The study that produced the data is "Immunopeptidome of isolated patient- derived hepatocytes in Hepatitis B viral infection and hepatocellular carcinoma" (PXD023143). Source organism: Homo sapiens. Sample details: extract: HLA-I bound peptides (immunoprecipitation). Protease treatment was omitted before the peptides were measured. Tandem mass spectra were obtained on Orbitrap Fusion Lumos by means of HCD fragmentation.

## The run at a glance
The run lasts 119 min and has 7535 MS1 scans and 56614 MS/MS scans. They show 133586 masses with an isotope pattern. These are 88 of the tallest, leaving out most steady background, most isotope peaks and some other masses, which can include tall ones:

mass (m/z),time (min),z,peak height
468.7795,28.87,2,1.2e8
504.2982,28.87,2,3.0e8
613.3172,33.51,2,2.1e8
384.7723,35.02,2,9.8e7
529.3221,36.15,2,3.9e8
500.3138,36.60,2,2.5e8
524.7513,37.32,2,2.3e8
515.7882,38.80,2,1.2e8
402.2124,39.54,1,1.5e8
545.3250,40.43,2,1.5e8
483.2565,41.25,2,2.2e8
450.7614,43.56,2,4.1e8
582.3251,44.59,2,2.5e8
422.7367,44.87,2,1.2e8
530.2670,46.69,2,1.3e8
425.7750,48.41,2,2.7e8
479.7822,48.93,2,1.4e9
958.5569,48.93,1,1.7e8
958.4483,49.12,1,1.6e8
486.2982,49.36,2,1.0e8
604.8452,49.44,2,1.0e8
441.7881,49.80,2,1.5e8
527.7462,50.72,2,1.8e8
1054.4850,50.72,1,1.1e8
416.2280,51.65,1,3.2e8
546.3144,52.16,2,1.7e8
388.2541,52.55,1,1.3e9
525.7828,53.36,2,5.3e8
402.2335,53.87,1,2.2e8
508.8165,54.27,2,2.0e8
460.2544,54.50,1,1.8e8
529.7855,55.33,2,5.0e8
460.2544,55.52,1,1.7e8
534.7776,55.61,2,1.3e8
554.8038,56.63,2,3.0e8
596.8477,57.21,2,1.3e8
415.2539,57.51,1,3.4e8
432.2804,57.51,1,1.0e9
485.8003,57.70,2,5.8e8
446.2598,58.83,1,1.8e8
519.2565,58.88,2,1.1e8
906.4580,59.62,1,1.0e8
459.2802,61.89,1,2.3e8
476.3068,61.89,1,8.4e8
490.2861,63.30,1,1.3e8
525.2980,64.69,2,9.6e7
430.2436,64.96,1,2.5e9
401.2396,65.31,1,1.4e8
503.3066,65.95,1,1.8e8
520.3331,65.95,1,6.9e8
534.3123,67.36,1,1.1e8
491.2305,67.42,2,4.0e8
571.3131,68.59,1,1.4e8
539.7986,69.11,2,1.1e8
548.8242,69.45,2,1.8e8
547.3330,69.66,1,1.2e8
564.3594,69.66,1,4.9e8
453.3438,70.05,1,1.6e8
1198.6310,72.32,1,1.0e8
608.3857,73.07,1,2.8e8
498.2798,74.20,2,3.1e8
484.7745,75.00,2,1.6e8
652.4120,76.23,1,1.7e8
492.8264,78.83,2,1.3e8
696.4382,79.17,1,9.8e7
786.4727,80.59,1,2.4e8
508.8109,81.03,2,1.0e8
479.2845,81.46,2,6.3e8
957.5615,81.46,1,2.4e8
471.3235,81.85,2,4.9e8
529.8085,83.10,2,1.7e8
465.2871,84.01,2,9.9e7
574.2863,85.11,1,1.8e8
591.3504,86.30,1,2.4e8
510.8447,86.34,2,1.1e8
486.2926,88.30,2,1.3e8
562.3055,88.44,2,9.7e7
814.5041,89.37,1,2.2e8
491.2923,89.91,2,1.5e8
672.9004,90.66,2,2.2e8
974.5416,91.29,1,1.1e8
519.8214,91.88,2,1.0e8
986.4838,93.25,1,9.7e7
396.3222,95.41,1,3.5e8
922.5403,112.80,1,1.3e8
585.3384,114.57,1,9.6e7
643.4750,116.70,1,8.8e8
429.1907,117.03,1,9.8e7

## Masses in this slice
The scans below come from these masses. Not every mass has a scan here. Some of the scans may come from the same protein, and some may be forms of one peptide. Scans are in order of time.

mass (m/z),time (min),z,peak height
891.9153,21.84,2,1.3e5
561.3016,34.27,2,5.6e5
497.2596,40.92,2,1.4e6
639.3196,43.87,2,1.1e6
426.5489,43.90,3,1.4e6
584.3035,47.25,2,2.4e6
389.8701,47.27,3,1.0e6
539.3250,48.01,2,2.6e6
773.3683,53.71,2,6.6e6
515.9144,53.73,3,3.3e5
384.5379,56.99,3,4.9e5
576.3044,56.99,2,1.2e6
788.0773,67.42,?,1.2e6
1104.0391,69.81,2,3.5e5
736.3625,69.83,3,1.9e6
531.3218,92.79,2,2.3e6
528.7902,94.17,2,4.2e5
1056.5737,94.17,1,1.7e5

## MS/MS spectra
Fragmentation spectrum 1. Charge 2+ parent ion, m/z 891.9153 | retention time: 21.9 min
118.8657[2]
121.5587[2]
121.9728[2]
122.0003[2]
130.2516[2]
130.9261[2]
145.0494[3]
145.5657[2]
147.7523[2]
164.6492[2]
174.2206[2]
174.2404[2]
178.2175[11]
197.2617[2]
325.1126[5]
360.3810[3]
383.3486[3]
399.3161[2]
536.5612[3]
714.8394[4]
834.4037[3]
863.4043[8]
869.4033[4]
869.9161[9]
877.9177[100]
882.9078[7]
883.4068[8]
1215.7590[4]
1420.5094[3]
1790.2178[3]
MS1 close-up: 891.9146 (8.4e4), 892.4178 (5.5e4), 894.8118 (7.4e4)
Interpreted peaks: none
Matches: not identified

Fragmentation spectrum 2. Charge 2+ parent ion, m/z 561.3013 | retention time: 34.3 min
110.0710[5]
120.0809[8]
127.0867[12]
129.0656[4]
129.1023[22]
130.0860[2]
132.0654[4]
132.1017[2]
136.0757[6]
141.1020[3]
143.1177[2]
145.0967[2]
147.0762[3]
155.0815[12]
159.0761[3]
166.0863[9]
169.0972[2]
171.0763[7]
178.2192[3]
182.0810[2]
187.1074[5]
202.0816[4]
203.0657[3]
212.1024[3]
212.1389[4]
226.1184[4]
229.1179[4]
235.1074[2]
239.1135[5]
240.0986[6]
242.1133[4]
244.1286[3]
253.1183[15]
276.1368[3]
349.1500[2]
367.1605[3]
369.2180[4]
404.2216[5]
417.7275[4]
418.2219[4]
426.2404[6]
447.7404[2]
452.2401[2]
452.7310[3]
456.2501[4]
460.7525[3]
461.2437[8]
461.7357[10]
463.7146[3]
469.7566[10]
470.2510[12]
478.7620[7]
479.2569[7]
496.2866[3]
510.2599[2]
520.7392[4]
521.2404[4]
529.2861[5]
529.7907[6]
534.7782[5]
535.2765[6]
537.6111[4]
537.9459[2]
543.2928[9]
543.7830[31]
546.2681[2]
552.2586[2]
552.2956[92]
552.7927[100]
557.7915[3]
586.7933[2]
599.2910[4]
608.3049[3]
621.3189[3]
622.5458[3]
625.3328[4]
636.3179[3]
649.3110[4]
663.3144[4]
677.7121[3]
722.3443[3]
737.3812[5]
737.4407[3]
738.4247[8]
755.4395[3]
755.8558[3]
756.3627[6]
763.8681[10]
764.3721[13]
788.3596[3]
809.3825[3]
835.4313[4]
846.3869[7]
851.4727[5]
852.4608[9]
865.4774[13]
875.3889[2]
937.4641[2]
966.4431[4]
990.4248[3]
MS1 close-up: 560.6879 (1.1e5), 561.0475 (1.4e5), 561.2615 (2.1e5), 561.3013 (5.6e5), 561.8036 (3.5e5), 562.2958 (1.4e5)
Interpreted peaks: 166.0863 y1 +F; 253.1183 y2 +S; 367.1605 y3 +N; 737.3812 y6 +KEL; 865.4774 y7 +K; 755.4395 b6; 478.7620 b8 2+ +NS; 235.1074 y2-H2O; 349.1500 y3-H2O; 239.1135 b2-H2O; 240.0986 b2-NH3; 496.2866 b4-NH3; 625.3328 b5-NH3; 369.2180 b6-H2O 2+; 851.4727 b7-H2O; 852.4608 b7-NH3; 426.2404 b7-H2O 2+; 469.7566 b8-H2O 2+; 470.2510 b8-NH3 2+; 552.2956 prec-H2O 2+; 552.7927 prec-NH3 2+; 202.0816 internal-NS; 120.0809 imm F
Matches:
- QQKKELNSF | 99%
Protein: Serine/threonine-protein kinase TAO1 (TAOK1, Q7L7X3)

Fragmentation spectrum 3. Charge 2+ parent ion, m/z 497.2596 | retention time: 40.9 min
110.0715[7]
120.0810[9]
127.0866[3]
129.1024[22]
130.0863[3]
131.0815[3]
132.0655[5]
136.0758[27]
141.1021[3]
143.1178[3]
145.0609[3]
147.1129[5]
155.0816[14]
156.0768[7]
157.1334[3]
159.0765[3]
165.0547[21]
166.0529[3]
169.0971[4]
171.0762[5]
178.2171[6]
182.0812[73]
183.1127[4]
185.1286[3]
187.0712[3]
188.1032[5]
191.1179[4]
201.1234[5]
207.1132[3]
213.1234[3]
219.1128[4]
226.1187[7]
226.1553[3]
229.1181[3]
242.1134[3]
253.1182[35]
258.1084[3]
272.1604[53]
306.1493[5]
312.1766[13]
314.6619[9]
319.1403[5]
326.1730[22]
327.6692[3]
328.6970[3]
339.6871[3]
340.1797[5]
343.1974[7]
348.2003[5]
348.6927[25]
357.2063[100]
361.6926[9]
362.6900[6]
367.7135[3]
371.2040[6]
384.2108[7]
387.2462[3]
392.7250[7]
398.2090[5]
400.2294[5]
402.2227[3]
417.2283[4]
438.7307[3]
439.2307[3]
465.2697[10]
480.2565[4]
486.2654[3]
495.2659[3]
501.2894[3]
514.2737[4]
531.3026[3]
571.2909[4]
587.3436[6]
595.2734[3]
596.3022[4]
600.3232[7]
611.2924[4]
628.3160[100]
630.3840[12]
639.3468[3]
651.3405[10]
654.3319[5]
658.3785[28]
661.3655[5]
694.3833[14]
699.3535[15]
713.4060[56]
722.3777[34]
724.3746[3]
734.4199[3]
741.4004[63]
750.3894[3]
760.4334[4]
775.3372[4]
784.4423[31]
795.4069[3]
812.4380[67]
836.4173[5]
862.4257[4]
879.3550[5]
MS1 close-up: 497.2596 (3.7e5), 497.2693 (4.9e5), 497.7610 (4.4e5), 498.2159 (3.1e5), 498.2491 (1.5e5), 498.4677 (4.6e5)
Interpreted peaks: 182.0812 y1 +Y; 253.1182 y2 +A; 750.3894 y6; 145.0609 b2 +GS; 400.2294 b4 +VR; 514.2737 b5 +N; 628.3160 b6 +N; 314.6619 b6 2+; 741.4004 b7 +I; 371.2040 b7 2+; 812.4380 b8 +A; 226.1187 b3-H2O; 611.2924 b6-NH3; 306.1493 b6-NH3 2+; 724.3746 b7-NH3; 362.6900 b7-NH3 2+; 795.4069 b8-NH3; 398.2090 b8-NH3 2+; 600.3232 a6; 713.4060 a7; 784.4423 a8; 136.0758 imm Y
Matches:
- GSVRNNIAY | 99%
Protein: Antigen peptide transporter 2 (TAP2, Q03519)

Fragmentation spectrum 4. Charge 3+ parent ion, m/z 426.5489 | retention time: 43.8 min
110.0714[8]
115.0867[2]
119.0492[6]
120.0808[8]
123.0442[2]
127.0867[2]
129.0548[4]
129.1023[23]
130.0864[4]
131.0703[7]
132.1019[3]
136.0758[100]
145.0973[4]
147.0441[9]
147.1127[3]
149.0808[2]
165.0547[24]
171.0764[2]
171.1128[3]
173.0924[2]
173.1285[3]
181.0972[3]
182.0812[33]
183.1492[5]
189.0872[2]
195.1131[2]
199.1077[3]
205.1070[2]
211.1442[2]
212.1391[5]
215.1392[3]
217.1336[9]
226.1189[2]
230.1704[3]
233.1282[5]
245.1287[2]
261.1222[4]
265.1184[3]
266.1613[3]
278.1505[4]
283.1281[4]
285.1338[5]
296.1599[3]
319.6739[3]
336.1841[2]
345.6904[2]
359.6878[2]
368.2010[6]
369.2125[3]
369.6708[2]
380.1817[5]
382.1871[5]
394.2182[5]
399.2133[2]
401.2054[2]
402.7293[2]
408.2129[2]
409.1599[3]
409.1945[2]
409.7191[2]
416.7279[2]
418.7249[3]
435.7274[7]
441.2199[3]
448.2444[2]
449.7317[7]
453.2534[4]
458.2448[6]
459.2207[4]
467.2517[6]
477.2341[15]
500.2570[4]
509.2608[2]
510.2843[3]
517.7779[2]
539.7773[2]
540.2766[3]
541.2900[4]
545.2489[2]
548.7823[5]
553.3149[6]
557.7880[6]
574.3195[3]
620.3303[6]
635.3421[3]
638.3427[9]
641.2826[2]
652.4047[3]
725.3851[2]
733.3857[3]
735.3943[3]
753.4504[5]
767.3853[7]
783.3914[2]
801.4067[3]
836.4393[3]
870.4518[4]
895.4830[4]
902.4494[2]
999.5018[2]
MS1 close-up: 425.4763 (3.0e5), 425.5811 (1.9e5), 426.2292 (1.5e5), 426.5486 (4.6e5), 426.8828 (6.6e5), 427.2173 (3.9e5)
Interpreted peaks: 182.0812 y1 +Y; 283.1281 y2 +T; 380.1817 y3 +P; 477.2341 y4 +P; 733.3857 y6 +KQ; 870.4518 y7 +H; 435.7274 y7 2+; 509.2608 y8 2+ +F; 557.7880 y9 2+ +P; 261.1222 b2 +YP; 545.2489 b4 +FH; 801.4067 b6 +KQ; 401.2054 b6 2+; 449.7317 b7 2+ +P; 548.7823 b9 2+ +PT; 265.1184 y2-H2O; 459.2207 y4-H2O; 999.5018 y8-H2O; 500.2570 y8-H2O 2+; 783.3914 b6-H2O; 441.2199 b7-NH3 2+; 539.7773 b9-H2O 2+; 233.1282 a2; 171.1128 internal-PT-CO; 181.0972 internal-PT-H2O; 195.1131 internal-PP; 199.1077 internal-PT; 217.1336 internal-PF-CO; 226.1189 internal-QP; 245.1287 internal-PF; 266.1613 internal-HK; 278.1505 internal-PPT-H2O; 285.1338 internal-FH; 296.1599 internal-PPT; 382.1871 internal-PFH; 394.2182 internal-HKQ; 510.2843 internal-PFHK; 541.2900 internal-FHKQ; 638.3427 internal-PFHKQ; 735.3943 internal-PFHKQP; 110.0714 imm H; 120.0808 imm F; 136.0758 imm Y
Matches:
- YPFHKQPPTY | 99%
Protein: Lipase maturation factor 2 (LMF2, Q9BU23)

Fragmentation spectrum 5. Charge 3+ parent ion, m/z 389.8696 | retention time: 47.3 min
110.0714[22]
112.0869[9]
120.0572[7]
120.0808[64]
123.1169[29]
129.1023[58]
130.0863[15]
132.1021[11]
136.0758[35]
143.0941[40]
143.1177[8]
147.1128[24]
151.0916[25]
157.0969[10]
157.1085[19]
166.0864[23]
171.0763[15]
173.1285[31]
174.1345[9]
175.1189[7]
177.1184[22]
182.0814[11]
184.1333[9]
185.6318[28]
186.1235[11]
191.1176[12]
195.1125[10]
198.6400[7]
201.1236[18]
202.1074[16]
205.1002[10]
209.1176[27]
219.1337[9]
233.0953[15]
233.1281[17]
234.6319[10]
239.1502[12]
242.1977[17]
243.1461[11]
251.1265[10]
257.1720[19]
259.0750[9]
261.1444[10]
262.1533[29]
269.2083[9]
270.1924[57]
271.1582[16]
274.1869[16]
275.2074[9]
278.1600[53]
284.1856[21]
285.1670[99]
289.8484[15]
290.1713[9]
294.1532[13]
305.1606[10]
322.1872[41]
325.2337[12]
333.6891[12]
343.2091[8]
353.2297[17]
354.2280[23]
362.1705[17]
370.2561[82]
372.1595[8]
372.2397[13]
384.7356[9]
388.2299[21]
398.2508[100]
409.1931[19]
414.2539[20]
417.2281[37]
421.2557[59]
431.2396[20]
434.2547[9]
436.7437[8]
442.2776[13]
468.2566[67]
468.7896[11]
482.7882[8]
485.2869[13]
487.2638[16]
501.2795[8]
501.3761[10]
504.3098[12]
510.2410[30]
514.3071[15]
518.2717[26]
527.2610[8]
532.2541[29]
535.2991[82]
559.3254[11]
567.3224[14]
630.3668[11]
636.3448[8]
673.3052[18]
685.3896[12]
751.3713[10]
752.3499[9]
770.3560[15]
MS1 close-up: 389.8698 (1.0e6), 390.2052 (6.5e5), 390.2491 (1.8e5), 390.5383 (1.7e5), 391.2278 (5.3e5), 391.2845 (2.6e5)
Interpreted peaks: 166.0864 y1 +F; 322.1872 y2 +R; 421.2557 y3 +V; 535.2991 y4 +N; 636.3448 y5 +T; 751.3713 y6 +D; 270.1924 b2 +RL; 417.2281 b3 +M(ox); 209.1176 b3 2+; 532.2541 b4 +D; 305.1606 y2-NH3; 518.2717 y4-NH3; 242.1977 a2; 112.0869 imm R-NH3; 120.0808 imm F
Matches:
- RLM(ox)DTNVRF | 99%
Protein: Rho guanine nucleotide exchange factor 15 (ARHGEF15, O94989)
Probable co-eluting peptide: RVPDVVLIKK [z=3] - 147.1128 y1; 275.2074 y2; 353.2297 b3; 468.2566 b4; 501.3761 y4; 567.3224 b5

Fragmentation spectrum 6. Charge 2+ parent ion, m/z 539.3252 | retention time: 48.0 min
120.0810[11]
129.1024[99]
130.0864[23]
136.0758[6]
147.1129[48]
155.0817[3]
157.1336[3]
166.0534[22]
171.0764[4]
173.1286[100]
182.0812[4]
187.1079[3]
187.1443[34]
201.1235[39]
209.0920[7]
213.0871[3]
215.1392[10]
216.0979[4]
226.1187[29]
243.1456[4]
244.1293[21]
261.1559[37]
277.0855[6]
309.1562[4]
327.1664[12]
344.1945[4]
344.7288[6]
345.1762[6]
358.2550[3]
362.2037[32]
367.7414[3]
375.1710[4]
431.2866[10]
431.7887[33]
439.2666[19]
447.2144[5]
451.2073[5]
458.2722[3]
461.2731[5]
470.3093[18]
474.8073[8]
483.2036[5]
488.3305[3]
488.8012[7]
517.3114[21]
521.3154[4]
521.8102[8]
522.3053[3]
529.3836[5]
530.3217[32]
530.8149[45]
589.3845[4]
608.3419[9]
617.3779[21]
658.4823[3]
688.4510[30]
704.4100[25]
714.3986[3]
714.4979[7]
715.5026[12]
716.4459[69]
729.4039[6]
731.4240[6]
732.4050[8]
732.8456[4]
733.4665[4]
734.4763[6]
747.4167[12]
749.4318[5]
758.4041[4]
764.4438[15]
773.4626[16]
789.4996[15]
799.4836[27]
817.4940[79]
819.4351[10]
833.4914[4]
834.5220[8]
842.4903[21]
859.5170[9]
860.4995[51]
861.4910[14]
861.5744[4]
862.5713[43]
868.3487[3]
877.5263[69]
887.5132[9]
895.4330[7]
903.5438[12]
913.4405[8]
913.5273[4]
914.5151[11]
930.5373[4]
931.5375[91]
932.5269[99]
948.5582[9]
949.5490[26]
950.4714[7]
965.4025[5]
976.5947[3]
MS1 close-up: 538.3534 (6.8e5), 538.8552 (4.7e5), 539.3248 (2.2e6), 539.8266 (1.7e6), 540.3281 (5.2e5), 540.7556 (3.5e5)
Interpreted peaks: 147.1129 y1 +K; 261.1559 y2 +N; 362.2037 y3 +T; 461.2731 y4 +V; 608.3419 y5 +F; 764.4438 y6 +R; 877.5263 y7 +I; 439.2666 y7 2+; 976.5947 y8 +V; 488.8012 y8 2+; 201.1235 b2 +TV; 470.3093 b4 +IR; 617.3779 b5 +F; 716.4459 b6 +V; 817.4940 b7 +T; 931.5375 b8 +N; 129.1024 y1-H2O; 130.0864 y1-NH3; 243.1456 y2-H2O; 244.1293 y2-NH3; 344.1945 y3-H2O; 345.1762 y3-NH3; 747.4167 y6-NH3; 859.5170 y7-H2O; 860.4995 y7-NH3; 799.4836 b7-H2O; 913.5273 b8-H2O; 914.5151 b8-NH3; 173.1286 a2; 589.3845 a5; 688.4510 a6; 789.4996 a7; 903.5438 a8; 530.3217 prec-H2O 2+; 530.8149 prec-NH3 2+; 216.0979 internal-TN; 120.0810 imm F
Matches:
- TVIRFVTNK | 99%
Protein: ETS domain-containing protein Elk-3 (ELK3, P41970)

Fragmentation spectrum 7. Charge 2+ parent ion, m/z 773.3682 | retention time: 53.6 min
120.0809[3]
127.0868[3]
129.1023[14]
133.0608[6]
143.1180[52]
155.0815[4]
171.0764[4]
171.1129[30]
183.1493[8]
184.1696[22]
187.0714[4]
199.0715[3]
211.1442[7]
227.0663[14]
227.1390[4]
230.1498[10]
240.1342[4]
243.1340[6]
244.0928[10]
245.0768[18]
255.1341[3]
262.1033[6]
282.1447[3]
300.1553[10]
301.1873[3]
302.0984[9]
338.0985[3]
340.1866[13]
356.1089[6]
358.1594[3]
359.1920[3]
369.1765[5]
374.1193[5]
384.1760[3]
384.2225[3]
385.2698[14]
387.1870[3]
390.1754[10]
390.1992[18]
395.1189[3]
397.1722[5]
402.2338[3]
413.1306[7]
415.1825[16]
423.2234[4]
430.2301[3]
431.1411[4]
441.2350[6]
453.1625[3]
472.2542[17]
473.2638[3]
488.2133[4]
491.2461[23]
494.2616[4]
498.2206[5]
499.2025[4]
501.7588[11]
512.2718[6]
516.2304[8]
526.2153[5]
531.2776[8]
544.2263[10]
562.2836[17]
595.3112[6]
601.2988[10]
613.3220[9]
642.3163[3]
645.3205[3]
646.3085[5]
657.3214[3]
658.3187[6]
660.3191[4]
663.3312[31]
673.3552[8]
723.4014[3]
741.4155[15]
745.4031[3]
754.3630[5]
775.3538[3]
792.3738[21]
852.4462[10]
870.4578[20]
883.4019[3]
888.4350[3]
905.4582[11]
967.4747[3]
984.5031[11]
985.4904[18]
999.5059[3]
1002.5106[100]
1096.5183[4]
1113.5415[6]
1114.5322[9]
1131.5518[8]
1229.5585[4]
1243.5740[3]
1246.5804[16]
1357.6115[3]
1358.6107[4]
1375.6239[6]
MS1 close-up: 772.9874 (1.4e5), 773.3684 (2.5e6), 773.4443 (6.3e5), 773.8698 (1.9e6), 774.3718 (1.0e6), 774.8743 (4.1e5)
Interpreted peaks: 133.0608 y1 +N; 262.1033 y2 +E; 390.1992 y3 +K; 491.2461 y4 +T; 562.2836 y5 +A; 663.3312 y6 +T; 792.3738 y7 +E; 905.4582 y8 +L; 1002.5106 y9 +P; 501.7588 y9 2+; 1131.5518 y10 +E; 1246.5804 y11 +D; 1375.6239 y12 +E; 171.1129 b2 +GL; 300.1553 b3 +E; 415.1825 b4 +D; 544.2263 b5 +E; 754.3630 b7 +PL; 883.4019 b8 +E; 244.0928 y2-H2O; 245.0768 y2-NH3; 645.3205 y6-H2O; 646.3085 y6-NH3; 775.3538 y7-NH3; 888.4350 y8-NH3; 984.5031 y9-H2O; 985.4904 y9-NH3; 1113.5415 y10-H2O; 1114.5322 y10-NH3; 1229.5585 y11-NH3; 1357.6115 y12-H2O; 282.1447 b3-H2O; 397.1722 b4-H2O; 526.2153 b5-H2O; 143.1180 a2; 387.1870 a4; 516.2304 a5; 183.1493 internal-PL-CO; 211.1442 internal-PL; 230.1498 internal-TK; 243.1340 internal-LE; 301.1873 internal-ATK; 340.1866 internal-EPL; 356.1089 internal-EDE-H2O; 358.1594 internal-LED; 359.1920 internal-TKE; 374.1193 internal-EDE; 402.2338 internal-TATK; 430.2301 internal-ATKE; 441.2350 internal-PLET; 512.2718 internal-PLETA; 613.3220 internal-PLETAT; 1358.6107 y12-H2O isotope
Matches:
- GLEDEPLETATKEN | 99%
Protein: Erlin-2 (ERLIN2, O94905)

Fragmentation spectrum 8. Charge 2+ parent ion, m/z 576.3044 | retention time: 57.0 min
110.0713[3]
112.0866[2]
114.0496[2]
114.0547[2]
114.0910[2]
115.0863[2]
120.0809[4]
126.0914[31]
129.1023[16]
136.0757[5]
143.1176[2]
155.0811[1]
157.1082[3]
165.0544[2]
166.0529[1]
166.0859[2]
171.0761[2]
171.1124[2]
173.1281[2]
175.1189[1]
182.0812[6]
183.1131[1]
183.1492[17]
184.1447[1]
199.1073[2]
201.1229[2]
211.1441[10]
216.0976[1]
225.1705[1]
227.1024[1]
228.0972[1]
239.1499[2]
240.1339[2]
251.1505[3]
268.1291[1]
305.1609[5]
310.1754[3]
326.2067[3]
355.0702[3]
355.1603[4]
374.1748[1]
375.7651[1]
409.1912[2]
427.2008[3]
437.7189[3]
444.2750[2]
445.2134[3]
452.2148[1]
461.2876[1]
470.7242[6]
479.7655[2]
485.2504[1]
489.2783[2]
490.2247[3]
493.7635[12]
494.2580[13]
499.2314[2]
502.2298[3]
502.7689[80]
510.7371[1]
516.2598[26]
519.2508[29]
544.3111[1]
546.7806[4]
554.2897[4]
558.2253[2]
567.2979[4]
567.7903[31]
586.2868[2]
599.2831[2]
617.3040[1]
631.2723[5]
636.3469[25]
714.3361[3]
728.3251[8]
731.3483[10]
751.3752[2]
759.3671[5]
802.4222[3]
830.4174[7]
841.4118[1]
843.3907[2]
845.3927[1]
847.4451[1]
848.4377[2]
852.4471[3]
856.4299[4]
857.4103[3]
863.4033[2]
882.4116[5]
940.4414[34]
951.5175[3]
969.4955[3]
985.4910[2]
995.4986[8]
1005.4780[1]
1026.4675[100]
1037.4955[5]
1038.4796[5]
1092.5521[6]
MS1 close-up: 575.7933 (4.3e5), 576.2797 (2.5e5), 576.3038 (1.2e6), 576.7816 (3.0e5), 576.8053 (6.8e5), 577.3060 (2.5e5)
Against scan 5, this peptide measures about 15.99 Da lighter. Recurring here: that scan's y1, y5 and y6. Moved by the same mass: that scan's b4 to 516.2598.
Interpreted peaks: 166.0859 y1 +F; 636.3469 y5; 751.3752 y6 +D; 882.4116 y7 +M; 995.4986 y8 +L; 516.2598 b4; 617.3040 b5 +T; 731.3483 b6 +N; 830.4174 b7 +V; 493.7635 b8 2+ +R; 305.1609 y2-NH3; 499.2314 b4-NH3; 969.4955 b8-NH3; 485.2504 b8-NH3 2+; 802.4222 a7; 567.2979 prec-H2O 2+; 567.7903 prec-NH3 2+; 112.0866 imm R-NH3; 120.0809 imm F
Matches:
- RLMDTNVRF | 99%
Protein: Rho guanine nucleotide exchange factor 15 (ARHGEF15, O94989)
Probable co-eluting peptide: LPPEQFEKY [z=2] - 182.0812 y1; 211.1441 b2; 310.1754 y2; 586.2868 y4; 841.4118 b7; 843.3907 y6; 940.4414 y7; 1037.4955 y8

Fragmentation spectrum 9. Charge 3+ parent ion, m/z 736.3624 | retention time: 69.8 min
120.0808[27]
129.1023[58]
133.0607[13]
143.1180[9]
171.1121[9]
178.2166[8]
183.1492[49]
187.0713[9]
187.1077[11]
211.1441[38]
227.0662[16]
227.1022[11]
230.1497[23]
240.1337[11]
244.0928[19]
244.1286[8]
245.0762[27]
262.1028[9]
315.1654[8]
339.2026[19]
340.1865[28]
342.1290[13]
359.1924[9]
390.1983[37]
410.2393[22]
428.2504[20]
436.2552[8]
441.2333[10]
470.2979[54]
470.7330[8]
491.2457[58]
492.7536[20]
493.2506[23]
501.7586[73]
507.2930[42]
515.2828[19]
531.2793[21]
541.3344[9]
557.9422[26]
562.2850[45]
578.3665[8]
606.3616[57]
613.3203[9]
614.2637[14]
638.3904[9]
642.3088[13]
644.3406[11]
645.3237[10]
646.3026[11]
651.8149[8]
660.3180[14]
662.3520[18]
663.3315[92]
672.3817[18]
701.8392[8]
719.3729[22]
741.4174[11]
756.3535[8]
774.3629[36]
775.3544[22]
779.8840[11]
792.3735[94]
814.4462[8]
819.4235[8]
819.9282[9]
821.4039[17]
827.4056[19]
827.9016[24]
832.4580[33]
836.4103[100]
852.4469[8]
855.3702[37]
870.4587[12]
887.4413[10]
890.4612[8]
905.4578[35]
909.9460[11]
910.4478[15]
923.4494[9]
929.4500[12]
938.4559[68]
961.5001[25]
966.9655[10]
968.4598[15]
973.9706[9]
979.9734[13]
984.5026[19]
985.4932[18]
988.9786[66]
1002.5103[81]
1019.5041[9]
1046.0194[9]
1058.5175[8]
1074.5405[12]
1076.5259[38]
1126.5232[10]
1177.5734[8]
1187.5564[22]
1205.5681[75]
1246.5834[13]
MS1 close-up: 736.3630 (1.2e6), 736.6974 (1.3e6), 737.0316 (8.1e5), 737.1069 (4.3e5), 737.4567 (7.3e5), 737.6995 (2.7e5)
Compared with scan 7, the neutral mass is about 661.34 Da heavier. Shared peaks include scan 7's y4, y5, y6, y7, y8, y9, y9 2+ and y11. Moved by the same mass: scan 7's b2 to 832.4580 (b8 here), b3 to 961.5001 (b9 here), b4 to 1076.5259 (b10 here), b5 to 1205.5681 (b11 here).
Interpreted peaks: 133.0607 y1 +N; 262.1028 y2 +E; 390.1983 y3 +K; 491.2457 y4 +T; 562.2850 y5 +A; 663.3315 y6 +T; 792.3735 y7 +E; 905.4578 y8 +L; 1002.5103 y9 +P; 501.7586 y9 2+; 1246.5834 y11 +DE; 187.0713 b2 +AD; 315.1654 b3 +K; 428.2504 b4 +L; 515.2828 b5 +S; 662.3520 b6 +F; 719.3729 b7 +G; 832.4580 b8 +L; 961.5001 b9 +E; 1076.5259 b10 +D; 1205.5681 b11 +E; 651.8149 b12 2+ +P; 244.0928 y2-H2O; 245.0762 y2-NH3; 646.3026 y6-NH3; 774.3629 y7-H2O; 775.3544 y7-NH3; 887.4413 y8-H2O; 984.5026 y9-H2O; 492.7536 y9-H2O 2+; 493.2506 y9-NH3 2+; 410.2393 b4-H2O; 644.3406 b6-H2O; 645.3237 b6-NH3; 814.4462 b8-H2O; 1058.5175 b10-H2O; 1187.5564 b11-H2O; 1177.5734 a11; 143.1180 internal-GL-CO; 171.1121 internal-GL; 183.1492 internal-PL-CO; 211.1441 internal-PL; 227.1022 internal-EP; 230.1497 internal-TK; 244.1286 internal-DK; 340.1865 internal-EPL; 342.1290 internal-DEP; 359.1924 internal-TKE; 441.2333 internal-PLET; 613.3203 internal-PLETAT; 120.0808 imm F
Matches:
- ADKLSFGLEDEPLETATKEN | 99%
Protein: Erlin-2 (ERLIN2, O94905)

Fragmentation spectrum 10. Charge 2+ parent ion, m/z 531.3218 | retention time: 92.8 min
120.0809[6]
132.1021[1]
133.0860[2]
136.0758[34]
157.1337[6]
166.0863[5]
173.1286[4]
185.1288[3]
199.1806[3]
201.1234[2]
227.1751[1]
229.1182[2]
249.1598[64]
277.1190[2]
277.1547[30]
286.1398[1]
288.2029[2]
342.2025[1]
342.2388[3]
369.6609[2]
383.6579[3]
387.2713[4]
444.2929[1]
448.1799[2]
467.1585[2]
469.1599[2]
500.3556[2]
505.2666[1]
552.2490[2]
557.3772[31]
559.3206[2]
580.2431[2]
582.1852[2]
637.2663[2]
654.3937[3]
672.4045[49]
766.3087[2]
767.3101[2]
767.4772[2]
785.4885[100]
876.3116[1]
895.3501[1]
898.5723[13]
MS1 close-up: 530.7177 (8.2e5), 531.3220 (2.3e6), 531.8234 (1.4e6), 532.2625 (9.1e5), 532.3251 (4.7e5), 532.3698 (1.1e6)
Interpreted peaks: 132.1021 y1 +L; 500.3556 y4 +VRI; 785.4885 y7 +DGI; 898.5723 y8 +L; 277.1547 b2 +YL; 227.1751 y2-H2O; 767.4772 y7-H2O; 249.1598 a2; 201.1234 internal-LD-CO; 229.1182 internal-LD; 286.1398 internal-LDG; 136.0758 imm Y
Matches:
- YLDGIVRIL | 75%
- YLDIGVRIL | 15%
- IYIDLRGIV | 5%
Protein: Microtubule-associated tyrosine carboxypeptidase 1 (MATCAP1, Q68EN5), if the peptide is right

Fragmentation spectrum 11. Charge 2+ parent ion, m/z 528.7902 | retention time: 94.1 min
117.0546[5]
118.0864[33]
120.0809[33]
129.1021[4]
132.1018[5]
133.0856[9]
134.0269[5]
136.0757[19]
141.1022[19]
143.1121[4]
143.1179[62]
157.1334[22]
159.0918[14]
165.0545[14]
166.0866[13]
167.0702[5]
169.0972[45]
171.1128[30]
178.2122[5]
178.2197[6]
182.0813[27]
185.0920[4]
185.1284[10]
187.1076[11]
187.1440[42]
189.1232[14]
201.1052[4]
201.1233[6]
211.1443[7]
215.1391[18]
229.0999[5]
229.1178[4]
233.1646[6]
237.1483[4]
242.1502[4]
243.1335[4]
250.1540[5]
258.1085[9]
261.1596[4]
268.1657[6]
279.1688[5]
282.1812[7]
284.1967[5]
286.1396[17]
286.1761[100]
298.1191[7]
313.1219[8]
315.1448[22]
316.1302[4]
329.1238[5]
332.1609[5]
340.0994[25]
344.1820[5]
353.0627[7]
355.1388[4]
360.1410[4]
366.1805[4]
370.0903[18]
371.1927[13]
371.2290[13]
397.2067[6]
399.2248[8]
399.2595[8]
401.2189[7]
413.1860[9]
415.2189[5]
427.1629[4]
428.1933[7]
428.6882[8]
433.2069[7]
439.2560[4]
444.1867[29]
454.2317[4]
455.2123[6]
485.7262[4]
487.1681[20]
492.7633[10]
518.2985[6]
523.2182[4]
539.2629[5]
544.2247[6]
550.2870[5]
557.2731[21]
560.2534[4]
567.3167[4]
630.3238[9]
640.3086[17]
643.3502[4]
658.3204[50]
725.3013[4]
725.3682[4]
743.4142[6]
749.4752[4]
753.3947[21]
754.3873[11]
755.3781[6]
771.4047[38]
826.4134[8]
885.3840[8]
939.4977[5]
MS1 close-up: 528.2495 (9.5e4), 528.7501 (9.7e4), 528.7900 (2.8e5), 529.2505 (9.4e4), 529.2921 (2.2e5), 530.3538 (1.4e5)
Interpreted peaks: 118.0864 y1 +V; 189.1232 y2 +A; 286.1761 y3 +P; 399.2595 y4 +L; 215.1391 b2 +TL; 401.2189 b3 +W; 658.3204 b5 +QE; 771.4047 b6 +L; 939.4977 b8 +PA; 171.1128 y2-H2O; 268.1657 y3-H2O; 640.3086 b5-H2O; 753.3947 b6-H2O; 187.1440 a2; 630.3238 a5; 743.4142 a6; 282.1812 internal-LPA; 371.1927 internal-QEL; 444.1867 internal-WQE; 557.2731 internal-LWQE; 159.0918 imm W
Matches:
- TLWQELPAV | 99%
Protein: Rho guanine nucleotide exchange factor 15 (ARHGEF15, O94989)

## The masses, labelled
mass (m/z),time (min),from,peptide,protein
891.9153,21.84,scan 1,unknown,-
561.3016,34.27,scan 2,QQKKELNSF,TAOK1
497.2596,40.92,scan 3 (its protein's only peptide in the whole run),GSVRNNIAY,TAP2 (rests on one peptide)
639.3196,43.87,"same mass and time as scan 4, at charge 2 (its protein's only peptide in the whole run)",YPFHKQPPTY,LMF2 (rests on one peptide)
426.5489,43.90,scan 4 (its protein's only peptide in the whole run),YPFHKQPPTY,LMF2 (rests on one peptide)
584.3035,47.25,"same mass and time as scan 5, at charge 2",RLM(ox)DTNVRF,ARHGEF15
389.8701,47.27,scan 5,RLM(ox)DTNVRF,ARHGEF15
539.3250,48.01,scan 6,TVIRFVTNK,ELK3
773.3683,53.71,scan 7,GLEDEPLETATKEN,ERLIN2
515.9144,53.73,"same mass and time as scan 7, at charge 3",GLEDEPLETATKEN,ERLIN2
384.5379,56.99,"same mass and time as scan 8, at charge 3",RLMDTNVRF,ARHGEF15
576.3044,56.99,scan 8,RLMDTNVRF,ARHGEF15
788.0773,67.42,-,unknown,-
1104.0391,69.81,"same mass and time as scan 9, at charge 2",ADKLSFGLEDEPLETATKEN,ERLIN2
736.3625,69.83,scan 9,ADKLSFGLEDEPLETATKEN,ERLIN2
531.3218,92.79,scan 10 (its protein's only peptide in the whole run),YLDGIVRIL (uncertain),"MATCAP1, if the peptide is right (rests on one peptide)"
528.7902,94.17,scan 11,TLWQELPAV,ARHGEF15
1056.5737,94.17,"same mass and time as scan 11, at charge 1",TLWQELPAV,ARHGEF15

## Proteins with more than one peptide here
- Scans 5, 8 and 11: 2 peptides of Rho guanine nucleotide exchange factor 15 (ARHGEF15, O94989). These scans cover residues 394-402 and 523-531 of its 841 residues.
- Scans 7 and 9: 2 peptides of Erlin-2 (ERLIN2, O94905). These scans cover residues 320-339 of its 339 residues.